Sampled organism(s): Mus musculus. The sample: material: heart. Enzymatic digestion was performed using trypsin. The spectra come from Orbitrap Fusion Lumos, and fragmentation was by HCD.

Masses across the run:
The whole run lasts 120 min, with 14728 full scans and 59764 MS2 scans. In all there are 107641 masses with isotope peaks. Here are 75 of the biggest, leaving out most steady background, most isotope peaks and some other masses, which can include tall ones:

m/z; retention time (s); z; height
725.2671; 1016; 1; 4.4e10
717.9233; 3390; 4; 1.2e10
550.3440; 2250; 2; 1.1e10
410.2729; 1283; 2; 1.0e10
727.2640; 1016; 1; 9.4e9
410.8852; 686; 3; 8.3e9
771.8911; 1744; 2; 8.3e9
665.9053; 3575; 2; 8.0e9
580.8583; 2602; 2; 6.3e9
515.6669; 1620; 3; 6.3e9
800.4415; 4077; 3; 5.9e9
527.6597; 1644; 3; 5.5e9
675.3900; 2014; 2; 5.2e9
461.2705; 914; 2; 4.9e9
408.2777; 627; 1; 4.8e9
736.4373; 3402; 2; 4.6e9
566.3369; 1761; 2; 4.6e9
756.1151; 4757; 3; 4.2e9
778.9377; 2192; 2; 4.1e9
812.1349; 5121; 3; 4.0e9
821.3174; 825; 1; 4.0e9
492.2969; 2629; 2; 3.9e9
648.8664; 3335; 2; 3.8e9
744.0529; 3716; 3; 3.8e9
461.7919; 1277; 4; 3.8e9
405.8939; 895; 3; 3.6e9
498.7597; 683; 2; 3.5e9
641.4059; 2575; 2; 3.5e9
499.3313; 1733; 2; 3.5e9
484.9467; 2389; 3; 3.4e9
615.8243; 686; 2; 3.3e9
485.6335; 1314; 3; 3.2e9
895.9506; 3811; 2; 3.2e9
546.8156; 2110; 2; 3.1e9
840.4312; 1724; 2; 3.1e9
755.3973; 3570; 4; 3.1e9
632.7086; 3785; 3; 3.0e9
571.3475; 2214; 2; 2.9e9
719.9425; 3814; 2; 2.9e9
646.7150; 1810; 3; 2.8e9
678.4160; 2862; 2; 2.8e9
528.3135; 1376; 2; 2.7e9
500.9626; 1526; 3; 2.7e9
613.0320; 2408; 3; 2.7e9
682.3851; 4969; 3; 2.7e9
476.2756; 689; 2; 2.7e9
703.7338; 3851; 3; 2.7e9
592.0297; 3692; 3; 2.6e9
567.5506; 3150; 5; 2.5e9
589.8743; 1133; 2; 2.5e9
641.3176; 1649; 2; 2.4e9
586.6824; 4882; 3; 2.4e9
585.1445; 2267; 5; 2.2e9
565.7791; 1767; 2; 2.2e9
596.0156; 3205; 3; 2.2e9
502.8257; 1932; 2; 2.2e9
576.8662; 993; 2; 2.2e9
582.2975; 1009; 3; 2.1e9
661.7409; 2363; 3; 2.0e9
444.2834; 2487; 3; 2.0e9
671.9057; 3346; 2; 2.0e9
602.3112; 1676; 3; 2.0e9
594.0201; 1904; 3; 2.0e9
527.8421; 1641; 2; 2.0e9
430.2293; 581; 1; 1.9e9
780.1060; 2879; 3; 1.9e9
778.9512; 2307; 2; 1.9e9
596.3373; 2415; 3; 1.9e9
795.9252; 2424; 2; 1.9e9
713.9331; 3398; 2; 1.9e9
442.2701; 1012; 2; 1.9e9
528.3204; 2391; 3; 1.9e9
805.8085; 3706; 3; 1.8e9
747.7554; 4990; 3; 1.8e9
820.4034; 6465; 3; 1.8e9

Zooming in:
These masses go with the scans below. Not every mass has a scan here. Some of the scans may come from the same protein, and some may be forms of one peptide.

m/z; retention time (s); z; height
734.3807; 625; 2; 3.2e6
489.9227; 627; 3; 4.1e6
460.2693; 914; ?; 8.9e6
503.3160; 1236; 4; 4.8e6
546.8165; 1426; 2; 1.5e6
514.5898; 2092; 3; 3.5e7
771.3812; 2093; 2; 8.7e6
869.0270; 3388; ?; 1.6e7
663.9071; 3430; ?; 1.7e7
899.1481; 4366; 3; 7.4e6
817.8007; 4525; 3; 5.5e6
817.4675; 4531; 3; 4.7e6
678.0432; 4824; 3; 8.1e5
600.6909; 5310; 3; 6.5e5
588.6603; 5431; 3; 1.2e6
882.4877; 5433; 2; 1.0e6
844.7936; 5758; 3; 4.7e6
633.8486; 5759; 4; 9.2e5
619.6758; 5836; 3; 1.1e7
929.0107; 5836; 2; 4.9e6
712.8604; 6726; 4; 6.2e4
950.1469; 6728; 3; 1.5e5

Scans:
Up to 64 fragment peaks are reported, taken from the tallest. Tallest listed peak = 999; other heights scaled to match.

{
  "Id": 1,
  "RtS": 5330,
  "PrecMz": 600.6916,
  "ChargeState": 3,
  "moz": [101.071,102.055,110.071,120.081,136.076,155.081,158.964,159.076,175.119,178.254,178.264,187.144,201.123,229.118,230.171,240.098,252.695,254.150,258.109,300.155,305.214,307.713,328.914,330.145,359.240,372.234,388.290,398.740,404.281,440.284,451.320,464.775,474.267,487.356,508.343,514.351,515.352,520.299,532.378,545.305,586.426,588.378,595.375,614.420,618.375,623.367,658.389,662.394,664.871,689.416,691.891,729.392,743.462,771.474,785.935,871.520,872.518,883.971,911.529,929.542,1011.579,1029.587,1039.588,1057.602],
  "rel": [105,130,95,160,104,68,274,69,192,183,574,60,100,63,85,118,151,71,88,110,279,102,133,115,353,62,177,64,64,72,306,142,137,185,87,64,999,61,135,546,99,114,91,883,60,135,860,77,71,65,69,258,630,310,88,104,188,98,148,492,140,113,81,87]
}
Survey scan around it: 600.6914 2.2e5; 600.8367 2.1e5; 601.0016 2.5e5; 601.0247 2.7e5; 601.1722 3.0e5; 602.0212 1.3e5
Sequence: [TMTpro]-PLVEQGTILADIAR
Estimated confidence: secure
Source protein: Acyl-Coenzyme A dehydrogenase family, member 12 (Acad12, D3Z7X0)
Marked peaks: 175.119 y1 | 359.240 y3 | 474.267 y4 | 545.305 y5 | 658.389 y6 | 771.474 y7 | 872.518 y8 | 929.542 y9 | 1057.602 y10 | 515.352 b2 | 614.420 b3 | 743.462 b4 | 871.520 b5 | 1029.587 b7 | 1039.588 y10-H2O | 520.299 y10-H2O(2+) | 1011.579 b7-H2O | 487.356 a2 | 586.426 a3 | 159.076 int GT | 201.123 int VE-CO | 229.118 int VE | 240.098 int EQ-H2O | 258.109 int EQ | 300.155 int LAD | 101.071 imm Q | 102.055 imm E | 305.214 whole tag

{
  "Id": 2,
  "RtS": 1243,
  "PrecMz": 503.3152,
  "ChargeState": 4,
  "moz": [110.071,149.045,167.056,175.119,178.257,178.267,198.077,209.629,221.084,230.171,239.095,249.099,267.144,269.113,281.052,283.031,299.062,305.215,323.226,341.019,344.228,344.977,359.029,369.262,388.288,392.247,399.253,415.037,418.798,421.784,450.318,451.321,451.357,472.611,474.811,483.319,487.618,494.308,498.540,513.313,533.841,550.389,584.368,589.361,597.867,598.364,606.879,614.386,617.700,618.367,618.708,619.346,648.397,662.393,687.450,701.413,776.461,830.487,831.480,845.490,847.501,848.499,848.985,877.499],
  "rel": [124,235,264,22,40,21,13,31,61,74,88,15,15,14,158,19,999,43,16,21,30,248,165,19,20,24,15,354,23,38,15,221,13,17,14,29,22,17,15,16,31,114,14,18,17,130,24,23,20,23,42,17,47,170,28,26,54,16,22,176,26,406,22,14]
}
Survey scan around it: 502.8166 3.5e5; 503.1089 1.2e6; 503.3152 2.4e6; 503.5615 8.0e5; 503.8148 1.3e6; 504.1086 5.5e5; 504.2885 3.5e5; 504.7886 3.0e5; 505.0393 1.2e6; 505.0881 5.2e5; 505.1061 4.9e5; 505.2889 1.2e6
Sequence: [TMTpro]-K[TMTpro]VETEQHVK[TMTpro]
Estimated confidence: probable
Source protein: Arf-GAP with Rho-GAP domain, ANK repeat and PH domain-containing protein 1 (Arap1, Q4LDD4)
Marked peaks: 451.321 y1 | 550.389 y2 | 687.450 y3 | 344.228 y3(2+) | 369.262 b1(2+) | 418.798 b2(2+) | 483.319 b3(2+) | 533.841 b4(2+) | 598.364 b5(2+) | 662.393 b6(2+) | 487.618 b7(3+) | 589.361 b5-H2O(2+) | 110.071 imm H | 305.215 whole tag

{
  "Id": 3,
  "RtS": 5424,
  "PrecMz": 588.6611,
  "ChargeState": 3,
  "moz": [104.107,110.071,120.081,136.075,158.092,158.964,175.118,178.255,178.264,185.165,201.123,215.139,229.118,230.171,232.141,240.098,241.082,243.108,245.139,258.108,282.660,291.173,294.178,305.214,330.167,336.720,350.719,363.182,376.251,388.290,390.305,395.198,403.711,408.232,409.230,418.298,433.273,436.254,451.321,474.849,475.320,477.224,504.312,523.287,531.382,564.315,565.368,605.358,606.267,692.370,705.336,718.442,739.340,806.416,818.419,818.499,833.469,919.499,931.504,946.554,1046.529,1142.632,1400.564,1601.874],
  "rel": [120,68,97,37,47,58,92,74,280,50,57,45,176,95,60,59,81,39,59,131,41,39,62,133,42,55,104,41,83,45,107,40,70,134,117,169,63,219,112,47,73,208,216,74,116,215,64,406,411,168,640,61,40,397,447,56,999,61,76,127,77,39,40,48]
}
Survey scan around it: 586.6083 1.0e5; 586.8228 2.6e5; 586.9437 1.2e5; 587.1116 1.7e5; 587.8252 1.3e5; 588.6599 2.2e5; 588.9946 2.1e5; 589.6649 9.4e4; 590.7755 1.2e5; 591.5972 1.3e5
Sequence: [TMTpro]-AGATLDILVENMGR
Estimated confidence: secure
Source protein: Beta-galactosidase (Glb1, P23780)
Marked peaks: 175.118 y1 | 232.141 y2 | 363.182 y3 | 477.224 y4 | 606.267 y5 | 705.336 y6 | 818.419 y7 | 931.504 y8 | 1046.529 y9 | 376.251 b1 | 433.273 b2 | 504.312 b3 | 605.358 b4 | 718.442 b5 | 833.469 b6 | 946.554 b7 | 158.092 y1-NH3 | 201.123 int LD-CO | 215.139 int TL | 229.118 int LD | 330.167 int TLD | 305.214 whole tag

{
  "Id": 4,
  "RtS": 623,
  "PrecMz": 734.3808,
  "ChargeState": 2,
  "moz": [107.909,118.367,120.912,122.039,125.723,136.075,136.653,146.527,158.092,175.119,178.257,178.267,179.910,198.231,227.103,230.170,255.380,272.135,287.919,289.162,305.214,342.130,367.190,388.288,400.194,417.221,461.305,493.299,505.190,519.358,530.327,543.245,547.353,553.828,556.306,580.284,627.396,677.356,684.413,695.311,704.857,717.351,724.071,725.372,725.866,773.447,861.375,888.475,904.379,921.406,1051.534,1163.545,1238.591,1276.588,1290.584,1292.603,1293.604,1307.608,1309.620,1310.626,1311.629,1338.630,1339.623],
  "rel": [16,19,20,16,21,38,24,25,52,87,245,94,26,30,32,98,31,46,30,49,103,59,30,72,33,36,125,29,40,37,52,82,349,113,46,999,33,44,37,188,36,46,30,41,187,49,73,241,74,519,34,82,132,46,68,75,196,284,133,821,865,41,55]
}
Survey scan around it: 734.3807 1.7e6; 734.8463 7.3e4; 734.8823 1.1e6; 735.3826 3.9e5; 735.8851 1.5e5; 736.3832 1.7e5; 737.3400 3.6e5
Sequence: NK[TMTpro]PEDYQGGR
Estimated confidence: secure
Source protein: Protein disulfide-isomerase A6 (Pdia6, Q922R8)
Marked peaks: 175.119 y1 | 289.162 y3 | 417.221 y4 | 580.284 y5 | 695.311 y6 | 921.406 y8 | 677.356 y9(2+) | 547.353 b2 | 773.447 b4 | 888.475 b5 | 1051.534 b6 | 158.092 y1-NH3 | 272.135 y3-NH3 | 400.194 y4-NH3 | 904.379 y8-NH3 | 530.327 b2-NH3 | 519.358 a2 | 725.372 precursor-H2O(2+) | 725.866 precursor-NH3(2+) | 227.103 int PE | 342.130 int PED | 505.190 int PEDY | 136.075 imm Y | 305.214 whole tag

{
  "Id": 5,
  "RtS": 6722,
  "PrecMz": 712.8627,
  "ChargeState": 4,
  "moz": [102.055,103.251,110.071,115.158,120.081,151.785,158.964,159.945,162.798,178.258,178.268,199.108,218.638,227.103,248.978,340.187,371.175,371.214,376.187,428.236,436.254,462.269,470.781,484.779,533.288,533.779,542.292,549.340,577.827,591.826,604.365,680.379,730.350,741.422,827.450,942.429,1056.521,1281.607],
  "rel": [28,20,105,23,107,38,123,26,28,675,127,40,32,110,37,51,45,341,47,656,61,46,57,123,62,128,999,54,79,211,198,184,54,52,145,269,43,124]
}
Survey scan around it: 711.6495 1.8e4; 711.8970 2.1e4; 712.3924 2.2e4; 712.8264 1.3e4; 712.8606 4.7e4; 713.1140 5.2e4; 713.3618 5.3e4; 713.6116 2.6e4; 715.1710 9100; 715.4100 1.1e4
Sequence: [TMTpro]-MIMFLDELGNVPELPDTTEHSR
Estimated confidence: probable
Source protein: Ras GTPase-activating protein 1 (Rasa1, E9PYG6)
Marked peaks: 730.350 y6 | 942.429 y8 | 1281.607 y11 | 436.254 b1 | 549.340 b2 | 680.379 b3 | 827.450 b4 | 102.055 imm E | 110.071 imm H | 120.081 imm F

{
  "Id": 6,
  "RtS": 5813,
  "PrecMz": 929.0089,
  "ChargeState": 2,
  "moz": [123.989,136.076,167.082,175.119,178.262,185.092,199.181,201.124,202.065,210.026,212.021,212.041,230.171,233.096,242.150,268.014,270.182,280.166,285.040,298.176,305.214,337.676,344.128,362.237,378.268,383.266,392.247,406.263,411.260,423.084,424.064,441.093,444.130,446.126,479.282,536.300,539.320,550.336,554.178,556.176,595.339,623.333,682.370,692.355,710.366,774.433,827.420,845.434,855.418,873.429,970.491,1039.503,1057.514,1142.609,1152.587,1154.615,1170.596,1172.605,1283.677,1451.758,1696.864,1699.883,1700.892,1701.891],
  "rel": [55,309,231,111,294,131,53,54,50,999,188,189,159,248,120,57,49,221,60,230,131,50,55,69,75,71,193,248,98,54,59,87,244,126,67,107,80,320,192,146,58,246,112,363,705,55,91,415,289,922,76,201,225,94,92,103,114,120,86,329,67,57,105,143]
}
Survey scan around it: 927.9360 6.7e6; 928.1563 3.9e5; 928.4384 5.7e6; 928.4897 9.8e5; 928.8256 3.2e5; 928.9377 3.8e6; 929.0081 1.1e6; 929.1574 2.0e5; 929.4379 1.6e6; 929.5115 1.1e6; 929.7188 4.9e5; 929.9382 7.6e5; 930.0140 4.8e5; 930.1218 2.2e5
Sequence: [TMTpro]-TPAEALASFDYIVR
Estimated confidence: secure
Source protein: Prostaglandin E synthase 2 (Ptges2, Q8BWM0)
Marked peaks: 175.119 y1 | 550.336 y4 | 1154.615 y10 | 1283.677 y11 | 1451.758 y13 | 406.263 b1 | 774.433 b5 | 378.268 a1 | 136.076 imm Y | 305.214 whole tag

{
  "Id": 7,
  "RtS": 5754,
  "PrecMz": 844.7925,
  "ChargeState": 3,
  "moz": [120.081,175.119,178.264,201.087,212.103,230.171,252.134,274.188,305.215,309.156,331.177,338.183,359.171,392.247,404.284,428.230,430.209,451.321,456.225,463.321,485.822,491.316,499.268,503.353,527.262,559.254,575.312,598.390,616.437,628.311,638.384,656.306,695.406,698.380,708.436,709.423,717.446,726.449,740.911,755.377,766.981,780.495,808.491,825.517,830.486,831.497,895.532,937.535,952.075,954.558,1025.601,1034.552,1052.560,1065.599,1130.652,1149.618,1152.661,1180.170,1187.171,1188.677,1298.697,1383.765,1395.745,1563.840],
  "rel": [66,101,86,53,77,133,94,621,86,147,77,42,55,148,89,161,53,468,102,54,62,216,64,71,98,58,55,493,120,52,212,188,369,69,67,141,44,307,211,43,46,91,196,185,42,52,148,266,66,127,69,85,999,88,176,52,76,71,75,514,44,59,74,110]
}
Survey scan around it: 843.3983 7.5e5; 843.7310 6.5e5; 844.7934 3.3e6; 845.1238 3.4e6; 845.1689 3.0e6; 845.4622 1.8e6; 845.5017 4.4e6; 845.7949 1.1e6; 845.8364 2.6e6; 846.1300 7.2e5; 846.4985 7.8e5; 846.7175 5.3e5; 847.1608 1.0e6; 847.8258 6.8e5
Sequence: [TMTpro]-SVFGLEDPPGGFAEVQFK[TMTpro]
Estimated confidence: secure
Source protein: Acyl-Coenzyme A dehydrogenase family, member 12 (Acad12, D3Z7X0)
Marked peaks: 451.321 y1 | 598.390 y2 | 726.449 y3 | 825.517 y4 | 954.558 y5 | 1025.601 y6 | 1383.765 y10 | 740.911 y11(2+) | 392.247 b1 | 491.316 b2 | 638.384 b3 | 695.406 b4 | 808.491 b5 | 937.535 b6 | 1052.560 b7 | 1149.618 b8 | 708.436 y3-H2O | 709.423 y3-NH3 | 1034.552 b7-H2O | 463.321 a2 | 780.495 a5 | 201.087 int AE | 212.103 int PGG | 252.134 int PPG | 309.156 int PPGG | 359.171 int PGGF | 430.209 int PGGFA | 456.225 int PPGGF | 527.262 int PPGGFA | 559.254 int PGGFAE | 120.081 imm F | 305.215 whole tag

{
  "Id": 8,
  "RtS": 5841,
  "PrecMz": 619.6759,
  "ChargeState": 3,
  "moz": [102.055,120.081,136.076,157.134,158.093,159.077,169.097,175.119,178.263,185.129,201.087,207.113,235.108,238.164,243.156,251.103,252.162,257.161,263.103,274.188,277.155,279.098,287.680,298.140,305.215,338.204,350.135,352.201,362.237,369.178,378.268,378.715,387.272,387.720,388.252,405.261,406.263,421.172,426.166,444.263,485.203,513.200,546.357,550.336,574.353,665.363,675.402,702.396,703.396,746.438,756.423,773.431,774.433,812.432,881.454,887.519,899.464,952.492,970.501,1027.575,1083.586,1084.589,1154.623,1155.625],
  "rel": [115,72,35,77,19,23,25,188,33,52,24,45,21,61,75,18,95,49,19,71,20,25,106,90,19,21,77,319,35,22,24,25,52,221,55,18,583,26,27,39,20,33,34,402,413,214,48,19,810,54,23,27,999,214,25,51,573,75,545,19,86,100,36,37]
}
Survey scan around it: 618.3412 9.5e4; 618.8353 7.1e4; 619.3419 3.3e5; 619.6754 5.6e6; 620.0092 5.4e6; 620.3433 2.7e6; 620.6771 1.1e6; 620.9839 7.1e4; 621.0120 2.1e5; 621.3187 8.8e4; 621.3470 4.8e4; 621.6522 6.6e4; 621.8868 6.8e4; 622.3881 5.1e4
The same neutral mass as scan 6, at another charge and at about the same time. Recurring here: that scan's b1, b5, y1, y4 and y10.
Sequence: [TMTpro]-TPAEALASFDYIVR
Estimated confidence: secure
Source protein: Prostaglandin E synthase 2 (Ptges2, Q8BWM0)
Marked peaks: 175.119 y1 | 274.188 y2 | 387.272 y3 | 550.336 y4 | 665.363 y5 | 812.432 y6 | 899.464 y7 | 970.501 y8 | 1083.586 y9 | 1154.623 y10 | 406.263 b1 | 574.353 b3 | 703.396 b4 | 774.433 b5 | 887.519 b6 | 158.093 y1-NH3 | 257.161 y2-NH3 | 881.454 y7-H2O | 952.492 y8-H2O | 756.423 b5-H2O | 1027.575 b8-H2O | 378.268 a1 | 546.357 a3 | 675.402 a4 | 746.438 a5 | 157.134 int AL-CO | 159.077 int AS | 169.097 int PA | 185.129 int AL | 201.087 int AE | 207.113 int SF-CO | 235.108 int SF | 251.103 int DY-CO | 263.103 int FD | 277.155 int YI | 279.098 int DY | 298.140 int PAE | 350.135 int SFD | 369.178 int PAEA | 421.172 int ASFD | 426.166 int FDY | 513.200 int SFDY | 102.055 imm E | 120.081 imm F | 136.076 imm Y | 305.215 whole tag | 1084.589 y9 iso1 | 1155.625 y10 iso1

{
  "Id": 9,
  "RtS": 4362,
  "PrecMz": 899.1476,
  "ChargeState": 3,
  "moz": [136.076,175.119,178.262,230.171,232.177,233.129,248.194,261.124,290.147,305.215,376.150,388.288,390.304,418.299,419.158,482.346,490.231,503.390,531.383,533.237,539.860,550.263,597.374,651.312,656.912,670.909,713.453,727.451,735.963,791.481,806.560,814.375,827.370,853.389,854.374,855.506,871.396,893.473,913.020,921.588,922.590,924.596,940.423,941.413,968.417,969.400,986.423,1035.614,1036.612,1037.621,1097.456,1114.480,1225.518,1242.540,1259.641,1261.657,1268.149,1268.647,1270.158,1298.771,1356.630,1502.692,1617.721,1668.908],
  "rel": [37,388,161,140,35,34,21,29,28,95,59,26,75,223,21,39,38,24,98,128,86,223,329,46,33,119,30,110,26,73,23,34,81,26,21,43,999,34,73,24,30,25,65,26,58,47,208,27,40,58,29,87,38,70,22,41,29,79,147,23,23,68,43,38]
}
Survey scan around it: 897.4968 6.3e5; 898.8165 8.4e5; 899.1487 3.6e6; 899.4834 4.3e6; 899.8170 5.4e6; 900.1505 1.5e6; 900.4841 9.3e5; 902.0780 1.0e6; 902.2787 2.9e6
Sequence: [TMTpro]-LIK[TMTpro]DDFLQQN[Deamidated]GYTPYDR
Estimated confidence: secure
Source protein: V-type proton ATPase catalytic subunit A (Atp6v1a, P50516)
Marked peaks: 175.119 y1 | 290.147 y2 | 550.263 y4 | 651.312 y5 | 814.375 y6 | 871.396 y7 | 986.423 y8 | 1114.480 y9 | 1242.540 y10 | 1502.692 y12 | 1617.721 y13 | 418.299 b1 | 531.383 b2 | 482.346 b3(2+) | 539.860 b4(2+) | 597.374 b5(2+) | 670.909 b6(2+) | 727.451 b7(2+) | 791.481 b8(2+) | 855.506 b9(2+) | 913.020 b10(2+) | 533.237 y4-NH3 | 853.389 y7-H2O | 854.374 y7-NH3 | 968.417 y8-H2O | 969.400 y8-NH3 | 1097.456 y9-NH3 | 1225.518 y10-NH3 | 390.304 a1 | 503.390 a2 | 893.473 precursor-NH3(3+) | 233.129 int PY-CO | 261.124 int PY | 376.150 int PYD | 136.076 imm Y | 305.215 whole tag

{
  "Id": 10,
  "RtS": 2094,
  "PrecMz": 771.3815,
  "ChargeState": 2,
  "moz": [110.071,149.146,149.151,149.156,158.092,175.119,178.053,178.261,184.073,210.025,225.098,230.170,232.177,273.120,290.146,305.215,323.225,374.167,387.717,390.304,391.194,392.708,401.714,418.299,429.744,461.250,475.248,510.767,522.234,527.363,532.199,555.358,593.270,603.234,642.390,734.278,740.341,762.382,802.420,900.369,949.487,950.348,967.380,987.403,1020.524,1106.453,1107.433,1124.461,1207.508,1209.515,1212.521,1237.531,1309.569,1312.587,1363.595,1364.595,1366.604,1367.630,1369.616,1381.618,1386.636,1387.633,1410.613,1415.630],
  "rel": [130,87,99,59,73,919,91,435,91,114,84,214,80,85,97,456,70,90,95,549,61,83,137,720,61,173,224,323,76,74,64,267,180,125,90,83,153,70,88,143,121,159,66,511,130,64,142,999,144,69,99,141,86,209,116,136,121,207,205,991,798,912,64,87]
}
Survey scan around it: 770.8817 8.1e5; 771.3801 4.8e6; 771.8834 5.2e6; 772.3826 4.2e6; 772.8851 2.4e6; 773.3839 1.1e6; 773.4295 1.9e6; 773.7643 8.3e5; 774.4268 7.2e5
Sequence: [TMTpro]-IHSC[Carbamidomethyl]FAMTDR
Estimated confidence: secure
Source protein: Acyl-Coenzyme A dehydrogenase family, member 12 (Acad12, D3Z7X0)
Marked peaks: 175.119 y1 | 290.146 y2 | 391.194 y3 | 522.234 y4 | 593.270 y5 | 740.341 y6 | 900.369 y7 | 987.403 y8 | 1124.461 y9 | 418.299 b1 | 555.358 b2 | 642.390 b3 | 802.420 b4 | 949.487 b5 | 475.248 b5(2+) | 1020.524 b6 | 510.767 b6(2+) | 1367.630 b9 | 158.092 y1-NH3 | 273.120 y2-NH3 | 374.167 y3-NH3 | 1106.453 y9-H2O | 1107.433 y9-NH3 | 390.304 a1 | 527.363 a2 | 762.382 precursor-H2O(2+) | 225.098 int HS | 532.199 int HSC[Carbamidomethyl]F | 110.071 imm H | 305.215 whole tag

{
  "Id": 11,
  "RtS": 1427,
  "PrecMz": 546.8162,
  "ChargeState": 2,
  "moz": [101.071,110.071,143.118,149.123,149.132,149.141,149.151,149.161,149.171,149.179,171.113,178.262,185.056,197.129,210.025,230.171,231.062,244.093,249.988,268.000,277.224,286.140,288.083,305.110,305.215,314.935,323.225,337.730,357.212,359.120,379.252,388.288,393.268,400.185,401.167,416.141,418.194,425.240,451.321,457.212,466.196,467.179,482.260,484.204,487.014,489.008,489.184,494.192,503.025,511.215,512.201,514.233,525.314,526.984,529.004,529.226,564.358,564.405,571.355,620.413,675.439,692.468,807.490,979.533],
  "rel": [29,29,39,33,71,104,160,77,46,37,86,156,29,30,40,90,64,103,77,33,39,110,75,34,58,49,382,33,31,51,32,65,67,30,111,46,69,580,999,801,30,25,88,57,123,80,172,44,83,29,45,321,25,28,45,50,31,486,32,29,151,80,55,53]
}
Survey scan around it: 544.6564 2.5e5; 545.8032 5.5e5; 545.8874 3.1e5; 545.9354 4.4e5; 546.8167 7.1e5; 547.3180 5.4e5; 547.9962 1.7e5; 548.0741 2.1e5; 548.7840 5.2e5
Sequence: LGDDQLK[TMTpro]
Estimated confidence: secure
Source protein: Acyl-Coenzyme A dehydrogenase family, member 12 (Acad12, D3Z7X0)
Marked peaks: 451.321 y1 | 564.405 y2 | 692.468 y3 | 807.490 y4 | 979.533 y6 | 171.113 b2 | 286.140 b3 | 401.167 b4 | 529.226 b5 | 675.439 y3-NH3 | 511.215 b5-H2O | 512.201 b5-NH3 | 143.118 a2 | 288.083 int GDD | 359.120 int DDQ | 416.141 int GDDQ | 101.071 imm Q | 305.215 whole tag

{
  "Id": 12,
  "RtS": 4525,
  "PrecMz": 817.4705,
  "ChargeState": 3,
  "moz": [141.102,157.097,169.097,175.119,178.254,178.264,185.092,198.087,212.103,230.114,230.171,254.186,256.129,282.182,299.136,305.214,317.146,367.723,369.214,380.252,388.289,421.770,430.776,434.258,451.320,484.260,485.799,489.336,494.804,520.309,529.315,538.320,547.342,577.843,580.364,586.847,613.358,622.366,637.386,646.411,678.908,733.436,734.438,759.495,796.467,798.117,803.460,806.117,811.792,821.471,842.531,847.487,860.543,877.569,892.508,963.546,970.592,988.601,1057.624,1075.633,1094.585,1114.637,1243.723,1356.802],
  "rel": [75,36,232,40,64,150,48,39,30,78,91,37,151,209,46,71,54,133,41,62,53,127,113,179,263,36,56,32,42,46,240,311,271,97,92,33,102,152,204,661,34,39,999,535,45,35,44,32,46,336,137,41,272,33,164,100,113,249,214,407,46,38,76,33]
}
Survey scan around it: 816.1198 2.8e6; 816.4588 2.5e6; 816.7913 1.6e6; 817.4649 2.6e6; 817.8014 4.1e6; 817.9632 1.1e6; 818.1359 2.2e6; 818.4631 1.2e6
Sequence: [TMTpro]-EIVLTQSPALMAASPGEK[TMTpro]
Estimated confidence: secure
Source protein: Immunoglobulin kappa variable 4-53 (Igkv4-53, A0A0G2JFC6)
Marked peaks: 451.320 y1 | 580.364 y2 | 637.386 y3 | 734.438 y4 | 367.723 y4(2+) | 821.471 y5 | 892.508 y6 | 963.546 y7 | 1094.585 y8 | 434.258 b1 | 547.342 b2 | 646.411 b3 | 759.495 b4 | 860.543 b5 | 988.601 b6 | 1075.633 b7 | 1243.723 b9 | 1356.802 b10 | 803.460 y5-H2O | 842.531 b5-H2O | 970.592 b6-H2O | 1057.624 b7-H2O | 811.792 precursor-NH3(3+) | 141.102 int PA-CO | 157.097 int SP-CO | 169.097 int PA | 185.092 int SP | 212.103 int TQ-H2O | 230.114 int TQ | 256.129 int SPA | 282.182 int PAL | 299.136 int TQS-H2O | 317.146 int TQS | 369.214 int SPAL | 484.260 int PALMA | 305.214 whole tag

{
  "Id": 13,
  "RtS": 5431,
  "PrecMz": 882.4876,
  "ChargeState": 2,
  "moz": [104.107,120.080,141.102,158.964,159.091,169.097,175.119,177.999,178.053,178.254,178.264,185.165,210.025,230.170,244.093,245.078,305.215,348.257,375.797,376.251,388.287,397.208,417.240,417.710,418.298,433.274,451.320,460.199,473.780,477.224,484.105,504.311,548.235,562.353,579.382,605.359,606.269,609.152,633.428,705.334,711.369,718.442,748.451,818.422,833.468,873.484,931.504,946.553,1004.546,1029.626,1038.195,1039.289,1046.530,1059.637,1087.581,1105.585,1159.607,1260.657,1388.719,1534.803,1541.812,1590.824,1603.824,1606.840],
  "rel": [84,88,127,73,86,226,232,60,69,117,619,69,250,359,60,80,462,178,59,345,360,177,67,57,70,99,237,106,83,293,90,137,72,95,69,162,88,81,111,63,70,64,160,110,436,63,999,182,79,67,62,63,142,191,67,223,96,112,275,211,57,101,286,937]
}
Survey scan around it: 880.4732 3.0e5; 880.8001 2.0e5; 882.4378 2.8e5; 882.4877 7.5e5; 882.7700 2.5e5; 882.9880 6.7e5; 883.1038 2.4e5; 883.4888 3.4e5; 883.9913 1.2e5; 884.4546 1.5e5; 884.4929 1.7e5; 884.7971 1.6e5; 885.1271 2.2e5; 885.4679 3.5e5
Same neutral mass as scan 3, at another charge and at about the same time. Shared peaks include that scan's b7, y1, y4, y5, y6, y7, y8 and y9.
Sequence: [TMTpro]-AGATLDILVENMGR
Estimated confidence: secure
Source protein: Beta-galactosidase (Glb1, P23780)
Marked peaks: 175.119 y1 | 477.224 y4 | 606.269 y5 | 705.334 y6 | 818.422 y7 | 931.504 y8 | 1046.530 y9 | 1159.607 y10 | 1260.657 y11 | 1388.719 y13 | 376.251 b1 | 433.274 b2 | 504.311 b3 | 605.359 b4 | 718.442 b5 | 833.468 b6 | 946.553 b7 | 1059.637 b8 | 460.199 y4-NH3 | 348.257 a1 | 873.484 precursor-H2O(2+) | 305.215 whole tag

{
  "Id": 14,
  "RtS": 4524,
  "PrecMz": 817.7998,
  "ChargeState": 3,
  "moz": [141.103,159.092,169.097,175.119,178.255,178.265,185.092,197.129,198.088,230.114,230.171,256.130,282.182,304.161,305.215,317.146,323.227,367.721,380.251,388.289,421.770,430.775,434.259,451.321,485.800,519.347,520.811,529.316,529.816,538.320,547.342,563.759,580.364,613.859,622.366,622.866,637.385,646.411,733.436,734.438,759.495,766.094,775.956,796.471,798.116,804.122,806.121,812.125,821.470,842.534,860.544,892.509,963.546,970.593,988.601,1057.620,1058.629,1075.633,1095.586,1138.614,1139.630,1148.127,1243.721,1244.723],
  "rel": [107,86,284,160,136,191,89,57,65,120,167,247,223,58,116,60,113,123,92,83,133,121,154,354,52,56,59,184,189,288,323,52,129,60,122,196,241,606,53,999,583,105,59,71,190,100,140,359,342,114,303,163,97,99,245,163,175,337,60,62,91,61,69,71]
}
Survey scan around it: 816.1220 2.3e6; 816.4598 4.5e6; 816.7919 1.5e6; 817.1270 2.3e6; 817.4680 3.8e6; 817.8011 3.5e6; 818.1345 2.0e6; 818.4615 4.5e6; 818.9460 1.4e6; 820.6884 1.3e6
Sequence: [TMTpro]-EIVLTQSPALMAASPGEK[TMTpro] selected as M+1
Estimated confidence: secure
Source protein: Immunoglobulin kappa variable 4-53 (Igkv4-53, A0A0G2JFC6)
Marked peaks: 451.321 y1 | 580.364 y2 | 637.385 y3 | 734.438 y4 | 367.721 y4(2+) | 821.470 y5 | 892.509 y6 | 963.546 y7 | 434.259 b1 | 547.342 b2 | 646.411 b3 | 759.495 b4 | 860.544 b5 | 988.601 b6 | 1075.633 b7 | 1243.721 b9 | 842.534 b5-H2O | 970.593 b6-H2O | 1057.620 b7-H2O | 519.347 a2 | 141.103 int PA-CO | 169.097 int PA | 185.092 int SP | 230.114 int TQ | 256.130 int SPA | 282.182 int PAL | 317.146 int TQS | 305.215 whole tag | 1058.629 b7-H2O iso1 | 1244.723 b9 iso1

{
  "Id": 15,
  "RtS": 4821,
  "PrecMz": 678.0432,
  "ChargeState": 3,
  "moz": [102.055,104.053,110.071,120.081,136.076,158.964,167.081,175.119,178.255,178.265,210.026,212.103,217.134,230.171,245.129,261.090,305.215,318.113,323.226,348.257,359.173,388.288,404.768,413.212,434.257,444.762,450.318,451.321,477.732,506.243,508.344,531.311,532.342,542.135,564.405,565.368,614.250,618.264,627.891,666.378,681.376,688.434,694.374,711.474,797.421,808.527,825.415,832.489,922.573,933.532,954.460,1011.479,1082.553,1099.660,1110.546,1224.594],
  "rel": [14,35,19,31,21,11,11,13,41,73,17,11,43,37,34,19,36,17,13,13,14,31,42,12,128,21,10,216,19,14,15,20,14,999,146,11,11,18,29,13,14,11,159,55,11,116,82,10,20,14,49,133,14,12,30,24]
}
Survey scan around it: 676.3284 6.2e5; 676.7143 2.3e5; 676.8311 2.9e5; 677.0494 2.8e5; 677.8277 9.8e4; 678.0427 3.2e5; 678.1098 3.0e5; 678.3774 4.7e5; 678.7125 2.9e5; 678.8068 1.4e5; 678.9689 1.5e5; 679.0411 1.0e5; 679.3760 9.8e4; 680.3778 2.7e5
Sequence: [TMTpro]-EPYMEGVNPFIK[TMTpro]
Estimated confidence: secure
Source protein: Ras GTPase-activating protein 1 (Rasa1, E9PYG6)
Marked peaks: 451.321 y1 | 564.405 y2 | 711.474 y3 | 808.527 y4 | 404.768 y4(2+) | 922.573 y5 | 434.257 b1 | 531.311 b2 | 694.374 b3 | 825.415 b4 | 954.460 b5 | 1011.479 b6 | 1110.546 b7 | 1224.594 b8 | 666.378 a3 | 797.421 a4 | 1082.553 a7 | 212.103 int NP | 217.134 int PF-CO | 245.129 int PF | 261.090 int ME | 318.113 int MEG | 359.173 int NPF | 102.055 imm E | 104.053 imm M | 120.081 imm F | 136.076 imm Y | 305.215 whole tag

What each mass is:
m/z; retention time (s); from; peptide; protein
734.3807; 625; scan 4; NK[TMTpro]PEDYQGGR; Pdia6
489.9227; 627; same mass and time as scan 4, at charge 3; NK[TMTpro]PEDYQGGR; Pdia6
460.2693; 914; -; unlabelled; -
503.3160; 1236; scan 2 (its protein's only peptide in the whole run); [TMTpro]-K[TMTpro]VETEQHVK[TMTpro]; Arap1 (rests on one peptide)
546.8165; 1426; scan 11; LGDDQLK[TMTpro]; Acad12
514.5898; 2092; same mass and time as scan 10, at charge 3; [TMTpro]-IHSC[Carbamidomethyl]FAMTDR; Acad12
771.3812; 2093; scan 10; [TMTpro]-IHSC[Carbamidomethyl]FAMTDR; Acad12
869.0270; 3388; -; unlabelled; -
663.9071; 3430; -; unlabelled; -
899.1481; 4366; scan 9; [TMTpro]-LIK[TMTpro]DDFLQQN[Deamidated]GYTPYDR; Atp6v1a
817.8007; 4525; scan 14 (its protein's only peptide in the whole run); [TMTpro]-EIVLTQSPALMAASPGEK[TMTpro] selected as M+1; Igkv4-53 (rests on one peptide)
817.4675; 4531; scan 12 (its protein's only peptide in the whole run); [TMTpro]-EIVLTQSPALMAASPGEK[TMTpro]; Igkv4-53 (rests on one peptide)
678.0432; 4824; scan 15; [TMTpro]-EPYMEGVNPFIK[TMTpro]; Rasa1
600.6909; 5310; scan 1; [TMTpro]-PLVEQGTILADIAR; Acad12
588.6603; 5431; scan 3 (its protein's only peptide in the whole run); [TMTpro]-AGATLDILVENMGR; Glb1 (rests on one peptide)
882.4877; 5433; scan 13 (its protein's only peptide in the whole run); [TMTpro]-AGATLDILVENMGR; Glb1 (rests on one peptide)
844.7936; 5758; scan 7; [TMTpro]-SVFGLEDPPGGFAEVQFK[TMTpro]; Acad12
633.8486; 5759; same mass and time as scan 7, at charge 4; [TMTpro]-SVFGLEDPPGGFAEVQFK[TMTpro]; Acad12
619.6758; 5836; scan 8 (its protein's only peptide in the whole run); [TMTpro]-TPAEALASFDYIVR; Ptges2 (rests on one peptide)
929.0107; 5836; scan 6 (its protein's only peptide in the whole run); [TMTpro]-TPAEALASFDYIVR; Ptges2 (rests on one peptide)
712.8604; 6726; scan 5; [TMTpro]-MIMFLDELGNVPELPDTTEHSR; Rasa1
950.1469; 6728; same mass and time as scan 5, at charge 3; [TMTpro]-MIMFLDELGNVPELPDTTEHSR; Rasa1

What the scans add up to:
- Scans 1, 7, 10 and 11: 4 peptides of Acyl-Coenzyme A dehydrogenase family, member 12 (Acad12, D3Z7X0). These scans cover residues 279-288, 364-381, 440-453 and 529-535 of its 555 residues.
- Scans 5 and 15: 2 peptides of Ras GTPase-activating protein 1 (Rasa1, E9PYG6). These scans cover residues 941-952 and 958-979 of its 1038 residues.